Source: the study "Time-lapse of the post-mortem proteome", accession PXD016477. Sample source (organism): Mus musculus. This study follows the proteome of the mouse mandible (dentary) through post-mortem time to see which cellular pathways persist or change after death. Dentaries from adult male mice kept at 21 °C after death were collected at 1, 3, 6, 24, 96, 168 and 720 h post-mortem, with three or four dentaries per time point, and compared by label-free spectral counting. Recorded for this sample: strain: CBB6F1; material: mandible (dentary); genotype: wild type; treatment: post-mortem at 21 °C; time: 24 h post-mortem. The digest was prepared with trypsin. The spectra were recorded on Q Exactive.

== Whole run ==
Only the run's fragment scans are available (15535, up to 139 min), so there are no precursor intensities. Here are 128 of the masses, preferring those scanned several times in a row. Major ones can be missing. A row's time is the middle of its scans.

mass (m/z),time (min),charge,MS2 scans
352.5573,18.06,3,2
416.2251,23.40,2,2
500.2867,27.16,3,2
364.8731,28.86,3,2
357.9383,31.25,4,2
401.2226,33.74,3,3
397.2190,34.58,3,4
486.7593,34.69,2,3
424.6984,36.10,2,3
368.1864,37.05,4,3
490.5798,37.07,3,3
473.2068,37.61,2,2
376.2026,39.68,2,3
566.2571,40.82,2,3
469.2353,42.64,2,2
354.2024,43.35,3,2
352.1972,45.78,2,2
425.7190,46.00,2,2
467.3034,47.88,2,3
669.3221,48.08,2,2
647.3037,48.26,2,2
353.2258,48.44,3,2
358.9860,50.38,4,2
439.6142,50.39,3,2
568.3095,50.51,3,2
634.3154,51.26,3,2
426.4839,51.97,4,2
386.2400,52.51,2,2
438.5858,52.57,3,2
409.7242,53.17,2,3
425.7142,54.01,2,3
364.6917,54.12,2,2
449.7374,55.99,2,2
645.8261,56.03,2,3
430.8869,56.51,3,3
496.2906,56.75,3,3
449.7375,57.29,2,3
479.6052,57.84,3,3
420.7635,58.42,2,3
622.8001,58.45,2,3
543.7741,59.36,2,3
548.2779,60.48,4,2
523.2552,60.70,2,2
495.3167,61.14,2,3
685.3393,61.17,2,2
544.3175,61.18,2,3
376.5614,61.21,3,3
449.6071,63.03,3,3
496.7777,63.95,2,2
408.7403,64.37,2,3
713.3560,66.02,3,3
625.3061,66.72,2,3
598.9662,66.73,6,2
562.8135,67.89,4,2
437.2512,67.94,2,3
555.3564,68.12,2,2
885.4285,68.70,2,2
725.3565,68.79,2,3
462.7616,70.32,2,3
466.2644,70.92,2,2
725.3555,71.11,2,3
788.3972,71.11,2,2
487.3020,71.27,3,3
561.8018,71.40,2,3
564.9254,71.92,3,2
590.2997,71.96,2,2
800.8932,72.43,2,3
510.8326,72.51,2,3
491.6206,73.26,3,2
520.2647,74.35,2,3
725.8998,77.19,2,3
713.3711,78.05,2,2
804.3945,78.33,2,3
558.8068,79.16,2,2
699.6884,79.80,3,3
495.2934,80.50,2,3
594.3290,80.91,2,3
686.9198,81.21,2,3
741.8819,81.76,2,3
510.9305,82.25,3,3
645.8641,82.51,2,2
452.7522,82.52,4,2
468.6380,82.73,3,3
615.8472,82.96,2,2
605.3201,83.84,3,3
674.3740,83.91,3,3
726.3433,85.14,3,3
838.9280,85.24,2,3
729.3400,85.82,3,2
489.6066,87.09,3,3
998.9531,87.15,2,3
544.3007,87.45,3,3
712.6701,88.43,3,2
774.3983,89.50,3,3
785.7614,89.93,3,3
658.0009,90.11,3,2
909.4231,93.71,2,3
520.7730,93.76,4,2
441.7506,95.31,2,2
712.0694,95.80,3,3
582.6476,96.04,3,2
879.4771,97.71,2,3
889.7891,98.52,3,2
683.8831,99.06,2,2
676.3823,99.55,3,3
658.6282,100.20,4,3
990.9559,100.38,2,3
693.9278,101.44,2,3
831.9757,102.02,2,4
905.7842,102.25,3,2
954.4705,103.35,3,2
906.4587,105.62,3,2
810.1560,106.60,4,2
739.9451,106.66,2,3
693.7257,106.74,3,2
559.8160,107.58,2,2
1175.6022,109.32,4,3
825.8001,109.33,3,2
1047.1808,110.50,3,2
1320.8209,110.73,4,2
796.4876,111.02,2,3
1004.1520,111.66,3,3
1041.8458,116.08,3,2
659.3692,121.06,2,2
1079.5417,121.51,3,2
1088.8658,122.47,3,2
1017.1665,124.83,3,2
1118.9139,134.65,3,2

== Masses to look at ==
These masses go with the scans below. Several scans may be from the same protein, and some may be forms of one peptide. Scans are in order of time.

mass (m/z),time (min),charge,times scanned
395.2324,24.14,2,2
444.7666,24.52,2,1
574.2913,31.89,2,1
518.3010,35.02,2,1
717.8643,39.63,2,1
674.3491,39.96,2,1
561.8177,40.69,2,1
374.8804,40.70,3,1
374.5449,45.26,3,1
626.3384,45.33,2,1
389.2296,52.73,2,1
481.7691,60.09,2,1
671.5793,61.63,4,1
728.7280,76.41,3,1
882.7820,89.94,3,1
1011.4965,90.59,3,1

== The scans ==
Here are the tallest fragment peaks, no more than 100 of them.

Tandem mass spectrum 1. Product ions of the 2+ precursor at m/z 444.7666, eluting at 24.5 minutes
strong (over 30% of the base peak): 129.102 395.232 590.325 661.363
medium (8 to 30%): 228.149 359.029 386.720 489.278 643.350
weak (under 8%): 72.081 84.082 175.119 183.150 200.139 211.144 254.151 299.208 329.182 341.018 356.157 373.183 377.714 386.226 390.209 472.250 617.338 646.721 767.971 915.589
Explained peaks: y6 (661.363), y5 (590.325), y7 2+ (395.232), y7-NH3 2+ (386.720), y4 (489.278), y6-H2O (643.350), y7-H2O 2+ (386.226), y3 (390.209), Imm-K-NH3 (84.082), y3-NH3 (373.183), b3 (299.208), y1 (175.119), Imm-V (72.081), int(TVQ) (329.182), int(KA) (200.139), b2-NH3 (211.144), y4-NH3 (472.250)
Call: VKATVQSR (almost certain)
Source protein: Myosin-1 (Myh1, Q5SX40) (or a close relative)

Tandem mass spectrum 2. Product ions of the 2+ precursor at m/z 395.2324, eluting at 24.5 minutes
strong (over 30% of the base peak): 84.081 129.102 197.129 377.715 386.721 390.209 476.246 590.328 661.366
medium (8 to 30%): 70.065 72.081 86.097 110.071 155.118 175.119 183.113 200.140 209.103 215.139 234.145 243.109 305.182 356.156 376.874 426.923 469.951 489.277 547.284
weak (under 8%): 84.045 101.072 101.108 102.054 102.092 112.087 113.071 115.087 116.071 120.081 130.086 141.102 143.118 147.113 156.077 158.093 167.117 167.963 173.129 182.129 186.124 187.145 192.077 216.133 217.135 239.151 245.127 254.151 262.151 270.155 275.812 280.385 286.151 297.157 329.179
Compared with scan 1, this peptide measures about 99.07 Da lighter. Recurring here: scan 1's y1, y3, y4, y5 and y6. Shifted by that mass: scan 1's b3 to 200.140 (b2 here).
Explained peaks: y5 (590.328), Imm-K-NH3 (84.081), precursor-NH3 2+ (386.721), y3 (390.209), y6 (661.366), y4 (489.277), y1 (175.119), b2-NH3 (183.113), b2 (200.140), Imm-V (72.081), y2-NH3 (245.127), y2 (262.151), y1-NH3 (158.093), a1 (101.108), Imm-Q-NH3 (84.045), b2-H2O (182.129), Imm-R-NH3 (112.087), Imm-Q (101.072)
Call: KATVQSR (almost certain)
Source protein: Myosin-1 (Myh1, Q5SX40) (or a close relative)

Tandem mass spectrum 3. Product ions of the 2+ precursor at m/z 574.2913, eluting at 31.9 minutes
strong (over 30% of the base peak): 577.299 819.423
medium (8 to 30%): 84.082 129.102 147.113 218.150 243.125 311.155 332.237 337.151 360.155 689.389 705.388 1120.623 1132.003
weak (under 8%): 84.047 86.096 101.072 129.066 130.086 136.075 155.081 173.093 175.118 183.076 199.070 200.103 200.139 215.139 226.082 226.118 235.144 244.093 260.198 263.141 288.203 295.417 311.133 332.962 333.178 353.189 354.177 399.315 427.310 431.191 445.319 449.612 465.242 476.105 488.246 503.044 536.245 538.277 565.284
Explained peaks: y5 (577.299), y2 (218.150), int(PFD) (360.155), y1-H2O (129.102), y6 (705.388), y1 (147.113), Imm-K-NH3 (84.082), precursor-H2O 2+ (565.284), y8-H2O 2+ (465.242), a2 (173.093), int(PFDA) (431.191), b2-H2O (183.076), y3 (333.178), y2-H2O (200.139), Imm-Q (101.072), y1-NH3 (130.086), b3-H2O (311.133), int(AQ) (200.103)
Call: EAQNKPFDAK (almost certain)
Source protein: Myosin-1 (Myh1, Q5SX40) (or a close relative)

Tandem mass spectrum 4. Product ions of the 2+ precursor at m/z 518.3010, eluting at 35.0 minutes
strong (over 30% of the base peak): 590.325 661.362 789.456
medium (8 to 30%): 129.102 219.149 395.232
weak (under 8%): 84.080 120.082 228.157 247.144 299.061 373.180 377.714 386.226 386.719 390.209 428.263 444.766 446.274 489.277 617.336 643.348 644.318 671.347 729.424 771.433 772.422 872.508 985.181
Compared with scan 1, the neutral mass is about 147.07 Da heavier. The peaks in common include scan 1's y3, y4, y5, y6 and y7 2+. Moved by the same mass: that scan's b3 to 446.274 (b4 here).
Explained peaks: y6 (661.362), y7 (789.456), y5 (590.325), y7 2+ (395.232), a2 (219.149), y6-H2O (643.348), y4 (489.277), y7-NH3 2+ (386.719), Imm-F (120.082), b4 (446.274), y7-H2O 2+ (386.226), y3 (390.209), y8 2+ (444.766), Imm-K-NH3 (84.080), y3-NH3 (373.180), y7-NH3 (772.422), b2 (247.144), b4-H2O (428.263)
Call: FVKATVQSR (almost certain)
Source protein: Myosin-1 (Myh1, Q5SX40)

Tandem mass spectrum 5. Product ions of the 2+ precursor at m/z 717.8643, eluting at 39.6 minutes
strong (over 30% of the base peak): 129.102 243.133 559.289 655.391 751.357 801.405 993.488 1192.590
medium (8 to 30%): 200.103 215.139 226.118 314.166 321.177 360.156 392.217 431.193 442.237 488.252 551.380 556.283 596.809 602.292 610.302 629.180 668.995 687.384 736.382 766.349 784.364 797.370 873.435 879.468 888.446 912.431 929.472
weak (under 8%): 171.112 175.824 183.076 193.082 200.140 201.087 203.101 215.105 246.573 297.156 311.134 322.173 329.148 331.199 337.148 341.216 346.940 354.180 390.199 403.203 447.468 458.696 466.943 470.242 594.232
Explained peaks: y7 (751.357), int(PFDAK) (559.289), y11 (1192.590), b2 (243.133), y9 (993.488), int(PFDA) (431.193), a2 (215.139), int(PFD) (360.156), y8 (879.468), y3 (321.177), y9-H2O 2+ (488.252), b5 (556.283), b3 (314.166), y4 (392.217), y11 2+ (596.809), b4 (442.237), int(EAQ-H2O) (311.134), int(EAQ) (329.148), y2 (193.082)
Call: IEAQNKPFDAKSS (almost certain)
Source protein: Myosin-1 (Myh1, Q5SX40) (or a close relative)

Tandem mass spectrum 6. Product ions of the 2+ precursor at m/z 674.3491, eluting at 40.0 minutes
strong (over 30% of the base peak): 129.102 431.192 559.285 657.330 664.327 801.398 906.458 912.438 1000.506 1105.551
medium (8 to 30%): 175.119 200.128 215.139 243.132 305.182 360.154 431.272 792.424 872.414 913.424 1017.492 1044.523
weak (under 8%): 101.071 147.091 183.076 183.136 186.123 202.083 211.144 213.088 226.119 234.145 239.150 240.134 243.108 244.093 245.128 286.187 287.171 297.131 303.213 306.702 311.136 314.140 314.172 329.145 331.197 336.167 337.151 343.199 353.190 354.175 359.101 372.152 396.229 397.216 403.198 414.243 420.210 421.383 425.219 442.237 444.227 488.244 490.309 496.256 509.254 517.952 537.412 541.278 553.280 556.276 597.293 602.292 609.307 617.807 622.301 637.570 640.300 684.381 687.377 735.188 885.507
Against scan 5, this peptide measures about 87.03 Da lighter. Shared peaks include scan 5's b2, b3, b4 and b5. Shifted by that mass: that scan's y3 to 234.145 (y2 here), y4 to 305.182 (y3 here), y7 to 664.327 (y6 here), y8 to 792.424 (y7 here), y9 to 906.458 (y8 here).
Explained peaks: y6 (664.327), y10 (1105.551), int(PFDAK) (559.285), y8 (906.458), int(PFDA) (431.192), y7 (792.424), b2 (243.132), y9-NH3 (1017.492), int(PFD) (360.154), a2 (215.139), y3 (305.182), y2 (234.145), y10 2+ (553.280), b3 (314.172), b5 (556.276), b6 (684.381), y9-NH3 2+ (509.254), y11 2+ (617.807), b4 (442.237), int(EAQ-H2O) (311.136), y4 (420.210), int(EAQ) (329.145), y3-H2O (287.171), Imm-Q (101.071)
Call: IEAQNKPFDAKS (almost certain)
Source protein: Myosin-1 (Myh1, Q5SX40) (or a close relative)

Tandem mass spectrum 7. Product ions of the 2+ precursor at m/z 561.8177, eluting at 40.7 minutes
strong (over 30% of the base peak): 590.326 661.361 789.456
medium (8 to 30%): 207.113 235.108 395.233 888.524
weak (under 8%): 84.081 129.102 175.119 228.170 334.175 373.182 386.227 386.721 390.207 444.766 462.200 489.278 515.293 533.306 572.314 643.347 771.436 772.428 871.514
Against scan 4, this peptide measures about 87.03 Da heavier. The peaks in common include that scan's y3, y4, y5, y6, y7, y7 2+ and y8 2+. Moved by the same mass: scan 4's b2 to 334.175 (b3 here), b4 to 533.306 (b5 here).
Explained peaks: y6 (661.361), y7 (789.456), y5 (590.326), y8 (888.524), a2 (207.113), b2 (235.108), y7 2+ (395.233), y7-NH3 (772.428), y6-H2O (643.347), y4 (489.278), y8 2+ (444.766), y7-NH3 2+ (386.721), int(VK) (228.170), b5 (533.306), y3 (390.207), y3-NH3 (373.182), y7-H2O 2+ (386.227), y5-H2O (572.314), y1 (175.119), Imm-K-NH3 (84.081), b3 (334.175), b5-H2O (515.293)
Call: SFVKATVQSR (almost certain)
Source protein: Myosin-1 (Myh1, Q5SX40)

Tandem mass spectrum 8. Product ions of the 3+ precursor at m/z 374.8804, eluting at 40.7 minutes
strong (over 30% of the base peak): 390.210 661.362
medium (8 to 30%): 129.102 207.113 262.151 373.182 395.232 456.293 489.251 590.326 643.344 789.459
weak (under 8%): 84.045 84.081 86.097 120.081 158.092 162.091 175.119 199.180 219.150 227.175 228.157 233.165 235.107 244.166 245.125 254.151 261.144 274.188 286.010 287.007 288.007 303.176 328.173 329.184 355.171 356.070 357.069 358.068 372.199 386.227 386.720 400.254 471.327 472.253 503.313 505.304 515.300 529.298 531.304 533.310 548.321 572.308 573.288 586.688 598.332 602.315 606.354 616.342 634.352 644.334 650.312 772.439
Same neutral mass as scan 7, in a different charge state and at about the same time. The peaks in common include that scan's b2, b5, y1, y3, y5, y6, y7 and y7 2+.
Explained peaks: y6 (661.362), y3 (390.210), y5 (590.326), a2 (207.113), y7 (789.459), y7 2+ (395.232), y3-NH3 (373.182), y2 (262.151), Imm-F (120.081), y6-NH3 (644.334), b6-H2O (616.342), b6 (634.352), y1 (175.119), b2 (235.107), y7-NH3 2+ (386.720), Imm-K-NH3 (84.081), y3-H2O (372.199), b5-H2O (515.300), b5 (533.310), y7-H2O 2+ (386.227), y2-NH3 (245.125), Imm-Q-NH3 (84.045), int(VKAT) (400.254), y1-NH3 (158.092), int(TVQ) (329.184), y4-NH3 (472.253)
Call: SFVKATVQSR (almost certain)
Source protein: Myosin-1 (Myh1, Q5SX40)

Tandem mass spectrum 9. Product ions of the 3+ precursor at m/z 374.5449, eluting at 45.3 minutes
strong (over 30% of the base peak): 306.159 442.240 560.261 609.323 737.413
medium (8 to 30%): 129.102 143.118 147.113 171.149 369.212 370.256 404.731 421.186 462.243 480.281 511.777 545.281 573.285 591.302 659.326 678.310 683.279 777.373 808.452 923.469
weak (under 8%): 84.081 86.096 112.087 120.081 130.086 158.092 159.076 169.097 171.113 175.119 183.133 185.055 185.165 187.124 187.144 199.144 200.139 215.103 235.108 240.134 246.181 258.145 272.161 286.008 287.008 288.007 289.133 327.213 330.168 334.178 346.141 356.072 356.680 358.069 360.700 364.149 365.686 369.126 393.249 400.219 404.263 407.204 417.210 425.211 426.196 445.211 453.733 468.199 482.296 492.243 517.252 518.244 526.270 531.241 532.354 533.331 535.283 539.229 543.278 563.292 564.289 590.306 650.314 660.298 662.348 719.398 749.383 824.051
Explained peaks: y5 (609.323), y6 (737.413), y8 2+ (462.243), y7 2+ (404.731), y7 (808.452), y1-H2O (129.102), y4 (480.281), a2 (171.149), y6 2+ (369.212), y1 (147.113), y9 2+ (511.777), Imm-K-NH3 (84.081), y1-NH3 (130.086), y6-NH3 2+ (360.700), y2 (246.181), int(ESF-H2O) (346.141), int(ESF) (364.149), int(KESF) (492.243), b7-NH3 2+ (356.680), y3 (393.249), y8-NH3 2+ (453.733), Imm-F (120.081), b2 (199.144), int(SFV) (334.178)
Call: VVDAKESFVK (almost certain)
Source protein: Myosin-1 (Myh1, Q5SX40)

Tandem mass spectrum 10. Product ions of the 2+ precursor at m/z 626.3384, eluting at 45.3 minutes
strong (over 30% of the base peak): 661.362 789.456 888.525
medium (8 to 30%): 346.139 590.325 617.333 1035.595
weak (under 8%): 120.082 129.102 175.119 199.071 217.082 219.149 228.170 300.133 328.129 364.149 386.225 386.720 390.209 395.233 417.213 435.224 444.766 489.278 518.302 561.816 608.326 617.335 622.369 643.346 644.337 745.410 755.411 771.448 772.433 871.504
Relative to scan 7, this peptide measures about 129.04 Da heavier. Shared peaks include scan 7's y3, y4, y5, y6, y7, y7 2+, y8 and y8 2+. Shifted by that mass: scan 7's b2 to 364.149 (b3 here).
Explained peaks: y7 (789.456), y6 (661.362), y8 (888.525), y5 (590.325), b3-H2O (346.139), precursor-H2O 2+ (617.333), y9 (1035.595), y7 2+ (395.233), y7-NH3 (772.433), b3 (364.149), y6-H2O (643.346), y4 (489.278), y10 2+ (561.816), Imm-F (120.082), y7-H2O (771.448), y9 2+ (518.302), b6-H2O (644.337), y8 2+ (444.766), y3 (390.209), b2-H2O (199.071), b2 (217.082), y8-NH3 (871.504), y7-NH3 2+ (386.720), int(VK) (228.170), y7-H2O 2+ (386.225), y1 (175.119)
Call: ESFVKATVQSR (almost certain)
Source protein: Myosin-1 (Myh1, Q5SX40)

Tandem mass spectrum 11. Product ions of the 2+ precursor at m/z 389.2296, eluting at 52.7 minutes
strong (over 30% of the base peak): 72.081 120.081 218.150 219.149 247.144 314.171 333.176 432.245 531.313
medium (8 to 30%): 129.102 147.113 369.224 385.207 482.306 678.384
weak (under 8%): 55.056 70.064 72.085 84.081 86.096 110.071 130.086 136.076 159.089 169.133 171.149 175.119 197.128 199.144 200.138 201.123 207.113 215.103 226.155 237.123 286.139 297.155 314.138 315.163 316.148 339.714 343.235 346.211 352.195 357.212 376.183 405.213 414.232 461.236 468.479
Explained peaks: a2 (219.149), y5 (531.313), y3 (333.176), y2 (218.150), y4 (432.245), Imm-F (120.081), b2 (247.144), int(VVD) (314.171), Imm-V (72.081), y1-H2O (129.102), y1 (147.113), y6 (678.384), int(VVDA) (385.207), int(FVVD) (461.236), int(VV-CO) (171.149), int(VV) (199.144), y4-H2O (414.232), y2-H2O (200.138), y1-NH3 (130.086), int(VDA) (286.139), Imm-K-NH3 (84.081), int(VD) (215.103), b3 (346.211), y2-NH3 (201.123), y3-H2O (315.163), y3-NH3 (316.148)
Call: VFVVDAK (almost certain)
Source protein: Myosin-1 (Myh1, Q5SX40) (or a close relative)

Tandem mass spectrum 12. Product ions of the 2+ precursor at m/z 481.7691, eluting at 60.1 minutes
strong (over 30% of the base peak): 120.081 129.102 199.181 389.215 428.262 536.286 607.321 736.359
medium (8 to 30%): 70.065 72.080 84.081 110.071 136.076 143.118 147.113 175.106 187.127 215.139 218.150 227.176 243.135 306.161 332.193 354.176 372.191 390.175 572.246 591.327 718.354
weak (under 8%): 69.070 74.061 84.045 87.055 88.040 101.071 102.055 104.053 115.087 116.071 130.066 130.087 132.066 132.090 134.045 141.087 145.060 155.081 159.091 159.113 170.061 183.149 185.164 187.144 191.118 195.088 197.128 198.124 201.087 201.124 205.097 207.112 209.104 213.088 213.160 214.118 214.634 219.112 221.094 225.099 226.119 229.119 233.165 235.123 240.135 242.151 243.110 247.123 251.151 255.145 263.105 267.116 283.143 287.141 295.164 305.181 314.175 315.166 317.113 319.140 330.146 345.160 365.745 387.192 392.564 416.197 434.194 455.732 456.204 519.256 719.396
Explained peaks: y6 (607.321), y7 (736.359), a2 (199.181), y5 (536.286), y4 (389.215), y1-H2O (129.102), Imm-F (120.081), y7-H2O (718.354), b2 (227.176), y3 (332.193), y4-NH3 (372.191), Imm-K-NH3 (84.081), y2 (218.150), int(LE) (243.135), int(LE-CO) (215.139), int(AFGN) (390.175), y1 (147.113), y3-NH3 (315.166), y5-NH3 (519.256), Imm-E-H2O (84.045), y2-NH3 (201.124), int(FGN) (319.140), Imm-E (102.055), y1-NH3 (130.087), int(EA) (201.087), int(GNA) (243.110), int(AF-CO) (191.118), int(AF) (219.112), int(FG) (205.097), Imm-N (87.055)
Call: ILEAFGNAK (about even); or LLEAFGNAK (about even)
Leucine and isoleucine cannot be told apart here.
Source protein: Myosin-1 (Myh1, Q5SX40) (or a close relative)

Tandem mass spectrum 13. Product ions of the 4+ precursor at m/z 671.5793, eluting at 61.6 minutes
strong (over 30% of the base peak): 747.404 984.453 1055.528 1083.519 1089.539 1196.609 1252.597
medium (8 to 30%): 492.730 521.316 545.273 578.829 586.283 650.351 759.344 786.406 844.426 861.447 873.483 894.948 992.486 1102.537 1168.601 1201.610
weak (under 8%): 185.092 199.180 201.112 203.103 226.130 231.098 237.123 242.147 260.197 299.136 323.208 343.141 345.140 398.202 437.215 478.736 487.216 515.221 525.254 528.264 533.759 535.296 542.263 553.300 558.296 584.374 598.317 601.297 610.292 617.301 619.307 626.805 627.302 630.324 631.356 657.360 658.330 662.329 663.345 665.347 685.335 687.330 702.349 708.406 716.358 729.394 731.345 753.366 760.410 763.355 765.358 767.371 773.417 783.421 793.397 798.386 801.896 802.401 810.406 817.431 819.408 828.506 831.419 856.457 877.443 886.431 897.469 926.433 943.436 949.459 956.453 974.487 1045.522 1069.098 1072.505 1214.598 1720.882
Explained peaks: b11 (1089.539), y6 (747.404), y10 (1252.597), y7 (861.447), y8 (992.486), b11 2+ (545.273), y5 (650.351), y7-NH3 (844.426), b11-NH3 (1072.505), int(PPKYD) (601.297), b14 2+ (716.358), y6-H2O (729.394), a2 (203.103), b2 (231.098), int(PMN) (343.141), y10 2+ isotope (627.302), int(PPK) (323.208), int(PMNPPK) (665.347), int(KDDQ) (487.216), y10 2+ (626.805), y4 (553.300), b4 (345.140)
Call: TEGGTTVTVKDDQVYPMNPPKYDK (highly likely)
Source protein: Myosin-1 (Myh1, Q5SX40)

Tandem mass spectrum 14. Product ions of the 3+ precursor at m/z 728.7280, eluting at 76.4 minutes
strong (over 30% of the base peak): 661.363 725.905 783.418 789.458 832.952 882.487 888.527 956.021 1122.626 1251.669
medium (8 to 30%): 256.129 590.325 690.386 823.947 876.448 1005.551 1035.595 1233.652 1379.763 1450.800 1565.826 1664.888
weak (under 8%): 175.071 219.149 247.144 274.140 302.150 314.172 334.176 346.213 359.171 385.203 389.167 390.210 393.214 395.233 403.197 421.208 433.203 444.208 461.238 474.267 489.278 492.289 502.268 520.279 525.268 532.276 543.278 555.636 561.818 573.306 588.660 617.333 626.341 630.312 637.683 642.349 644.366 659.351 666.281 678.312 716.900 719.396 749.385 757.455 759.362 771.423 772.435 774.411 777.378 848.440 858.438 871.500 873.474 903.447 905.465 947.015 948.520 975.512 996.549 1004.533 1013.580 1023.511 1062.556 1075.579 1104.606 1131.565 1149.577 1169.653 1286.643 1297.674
Relative to scan 10, this peptide measures about 932.50 Da heavier. Shared peaks include scan 10's y4, y5, y6, y7, y7 2+, y8, y9 and y10 2+. Moved by the same mass: that scan's b2 to 1149.577 (b11 here).
Explained peaks: y11 (1251.669), y10 (1122.626), y15 2+ (832.952), y17 2+ (956.021), y16 2+ (882.487), y7 (789.458), y14 2+ (783.418), y6 (661.363), y13 2+ (725.905), y8 (888.527), y9 (1035.595), y12 (1379.763), y14 (1565.826), y12 2+ (690.386), y5 (590.325), y11-H2O (1233.652), y13 (1450.800), y15 (1664.888), y18 2+ (1005.551), b3-H2O (256.129), y15-H2O 2+ (823.947), y10-H2O (1104.606), y17-H2O 2+ (947.015), y14-H2O 2+ (774.411), y16-H2O 2+ (873.474), b4 (421.208), y11 2+ (626.341), b3 (274.140), int(VF) (247.144), int(VF-CO) (219.149), y4 (489.278), y7-NH3 (772.435), y13-H2O 2+ (716.900), b10 (1062.556), y10 2+ (561.818), b11 (1149.577), b5 (520.279), a4 (393.214), b4-H2O (403.197), b5-H2O (502.268), y7 2+ (395.233), y3 (390.210), y17 3+ (637.683), b11-H2O (1131.565), y11-H2O 2+ (617.333), int(DAKE) (444.208), int(VVD) (314.172), y8-NH3 (871.500), int(FVVD) (461.238), int(VFV) (346.213), int(SVF) (334.176), b2 (175.071), y18-H2O 2+ (996.549)
Call: SSVFVVDAKESFVKATVQSR (almost certain)
Source protein: Myosin-1 (Myh1, Q5SX40)

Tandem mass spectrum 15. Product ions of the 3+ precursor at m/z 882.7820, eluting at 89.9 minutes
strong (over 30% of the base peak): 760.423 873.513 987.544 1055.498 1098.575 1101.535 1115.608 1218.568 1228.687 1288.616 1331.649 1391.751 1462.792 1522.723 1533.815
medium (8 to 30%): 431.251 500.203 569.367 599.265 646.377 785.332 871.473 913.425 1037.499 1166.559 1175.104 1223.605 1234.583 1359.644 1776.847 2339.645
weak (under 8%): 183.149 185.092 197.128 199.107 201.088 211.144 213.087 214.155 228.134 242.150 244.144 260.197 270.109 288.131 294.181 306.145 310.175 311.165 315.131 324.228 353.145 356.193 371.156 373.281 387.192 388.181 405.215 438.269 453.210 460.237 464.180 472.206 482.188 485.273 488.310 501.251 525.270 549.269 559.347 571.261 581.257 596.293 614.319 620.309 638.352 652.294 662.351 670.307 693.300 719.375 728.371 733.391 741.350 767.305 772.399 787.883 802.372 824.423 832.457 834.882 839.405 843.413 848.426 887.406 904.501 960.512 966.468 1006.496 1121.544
Explained peaks: y9 (987.544), y10 (1115.608), y11 (1228.687), y13 (1462.792), y10-NH3 (1098.575), y7 (760.423), y12 (1391.751), y14 (1533.815), y8 (873.513), int(PDGTEV) (599.265), y6 (646.377), int(PDGTE) (500.203), y22 2+ (1175.104), y4 (488.310), y5 (559.347), b17 2+ (887.406), int(YLQ) (405.215), int(PDG) (270.109), int(LQ-CO) (214.155), int(PD) (213.087), int(PDGT) (371.156), int(LQ) (242.150), y3 (373.281), b2 (201.088), int(PD-CO) (185.092), int(NL) (228.134), int(LQN) (356.193), y2 (260.197), int(AAY) (306.145), y9-H2O 2+ (485.273)
Call: AEPDGTEVADKAAYLQNLNSADLLK (highly likely)
Source protein: Myosin-1 (Myh1, Q5SX40)

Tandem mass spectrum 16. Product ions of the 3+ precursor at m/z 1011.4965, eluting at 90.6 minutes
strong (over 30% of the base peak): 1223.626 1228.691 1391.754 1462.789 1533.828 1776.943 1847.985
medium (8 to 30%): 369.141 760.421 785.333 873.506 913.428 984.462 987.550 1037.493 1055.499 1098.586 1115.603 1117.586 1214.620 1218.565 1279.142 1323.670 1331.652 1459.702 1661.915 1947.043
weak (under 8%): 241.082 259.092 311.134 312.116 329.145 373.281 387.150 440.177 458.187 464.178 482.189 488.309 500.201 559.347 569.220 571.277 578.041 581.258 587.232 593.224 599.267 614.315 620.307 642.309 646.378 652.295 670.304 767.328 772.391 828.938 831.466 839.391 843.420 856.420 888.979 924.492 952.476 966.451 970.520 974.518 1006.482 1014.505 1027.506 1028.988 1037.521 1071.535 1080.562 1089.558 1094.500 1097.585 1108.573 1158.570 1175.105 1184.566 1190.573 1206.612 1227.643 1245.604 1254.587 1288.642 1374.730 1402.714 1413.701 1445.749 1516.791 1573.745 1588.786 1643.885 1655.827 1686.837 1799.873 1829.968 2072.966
Against scan 15, the neutral mass is about 386.14 Da heavier. Shared peaks include that scan's y8, y9, y10, y11, y12, y13, y14 and y22 2+. Moved by the same mass: scan 15's b2 to 587.232 (b5 here).
Explained peaks: y23 2+ (1223.626), y14 (1533.828), y13 (1462.789), y17 (1847.985), y12 (1391.754), y11 (1228.691), y16 (1776.943), y15 (1661.915), y10 (1115.603), y23-H2O 2+ (1214.620), y9 (987.550), b3-H2O (369.141), y21 2+ (1117.586), y10-NH3 (1098.586), y18 (1947.043), y7 (760.421), y24-H2O 2+ (1279.142), y8 (873.506), y25 2+ (1323.670), b4-H2O (440.177), int(PDGTEV) (599.267), y6 (646.378), int(PDGTE) (500.201), y13-NH3 (1445.749), b3 (387.150), y17-H2O (1829.968), b4 (458.187), y15 2+ (831.466), y14-NH3 (1516.791), b5 (587.232), y22 2+ (1175.105), b2-H2O (241.082), y9-NH3 (970.520), y4 (488.309), y5 (559.347), b5-H2O (569.220), y3 (373.281), int(EQA) (329.145), y21-H2O 2+ (1108.573), y12-NH3 (1374.730), int(EQA-H2O) (311.134), y16 2+ (888.979), y10-H2O (1097.585), y17 2+ (924.492), y20-NH3 2+ (1080.562), b2 (259.092)
Call: EEQAEPDGTEVADKAAYLQNLNSADLLK (almost certain)
Source protein: Myosin-1 (Myh1, Q5SX40)

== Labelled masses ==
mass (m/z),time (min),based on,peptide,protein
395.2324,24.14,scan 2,KATVQSR,Myh1 (or a close relative)
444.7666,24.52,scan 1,VKATVQSR,Myh1 (or a close relative)
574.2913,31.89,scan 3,EAQNKPFDAK,Myh1 (or a close relative)
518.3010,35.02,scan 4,FVKATVQSR,Myh1
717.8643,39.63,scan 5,IEAQNKPFDAKSS,Myh1 (or a close relative)
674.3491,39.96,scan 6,IEAQNKPFDAKS,Myh1 (or a close relative)
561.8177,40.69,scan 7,SFVKATVQSR,Myh1
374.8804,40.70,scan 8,SFVKATVQSR,Myh1
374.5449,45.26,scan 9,VVDAKESFVK,Myh1
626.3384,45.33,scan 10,ESFVKATVQSR,Myh1
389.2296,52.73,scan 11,VFVVDAK,Myh1 (or a close relative)
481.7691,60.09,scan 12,ILEAFGNAK (I or L uncertain),Myh1 (or a close relative)
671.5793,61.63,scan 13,TEGGTTVTVKDDQVYPMNPPKYDK,Myh1
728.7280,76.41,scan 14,SSVFVVDAKESFVKATVQSR,Myh1
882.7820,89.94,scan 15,AEPDGTEVADKAAYLQNLNSADLLK,Myh1
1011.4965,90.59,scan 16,EEQAEPDGTEVADKAAYLQNLNSADLLK,Myh1

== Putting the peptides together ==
- Scans 1, 2, 3, 4, 5, 6, 7, 8, 9, 10, 11, 12, 13, 14, 15 and 16: 15 peptides of Myosin-1 (Myh1, Q5SX40). These scans cover residues 25-55, 64-87, 229-237 and 373-400 of its 1942 residues. 7 of the peptides could also come from a close relative.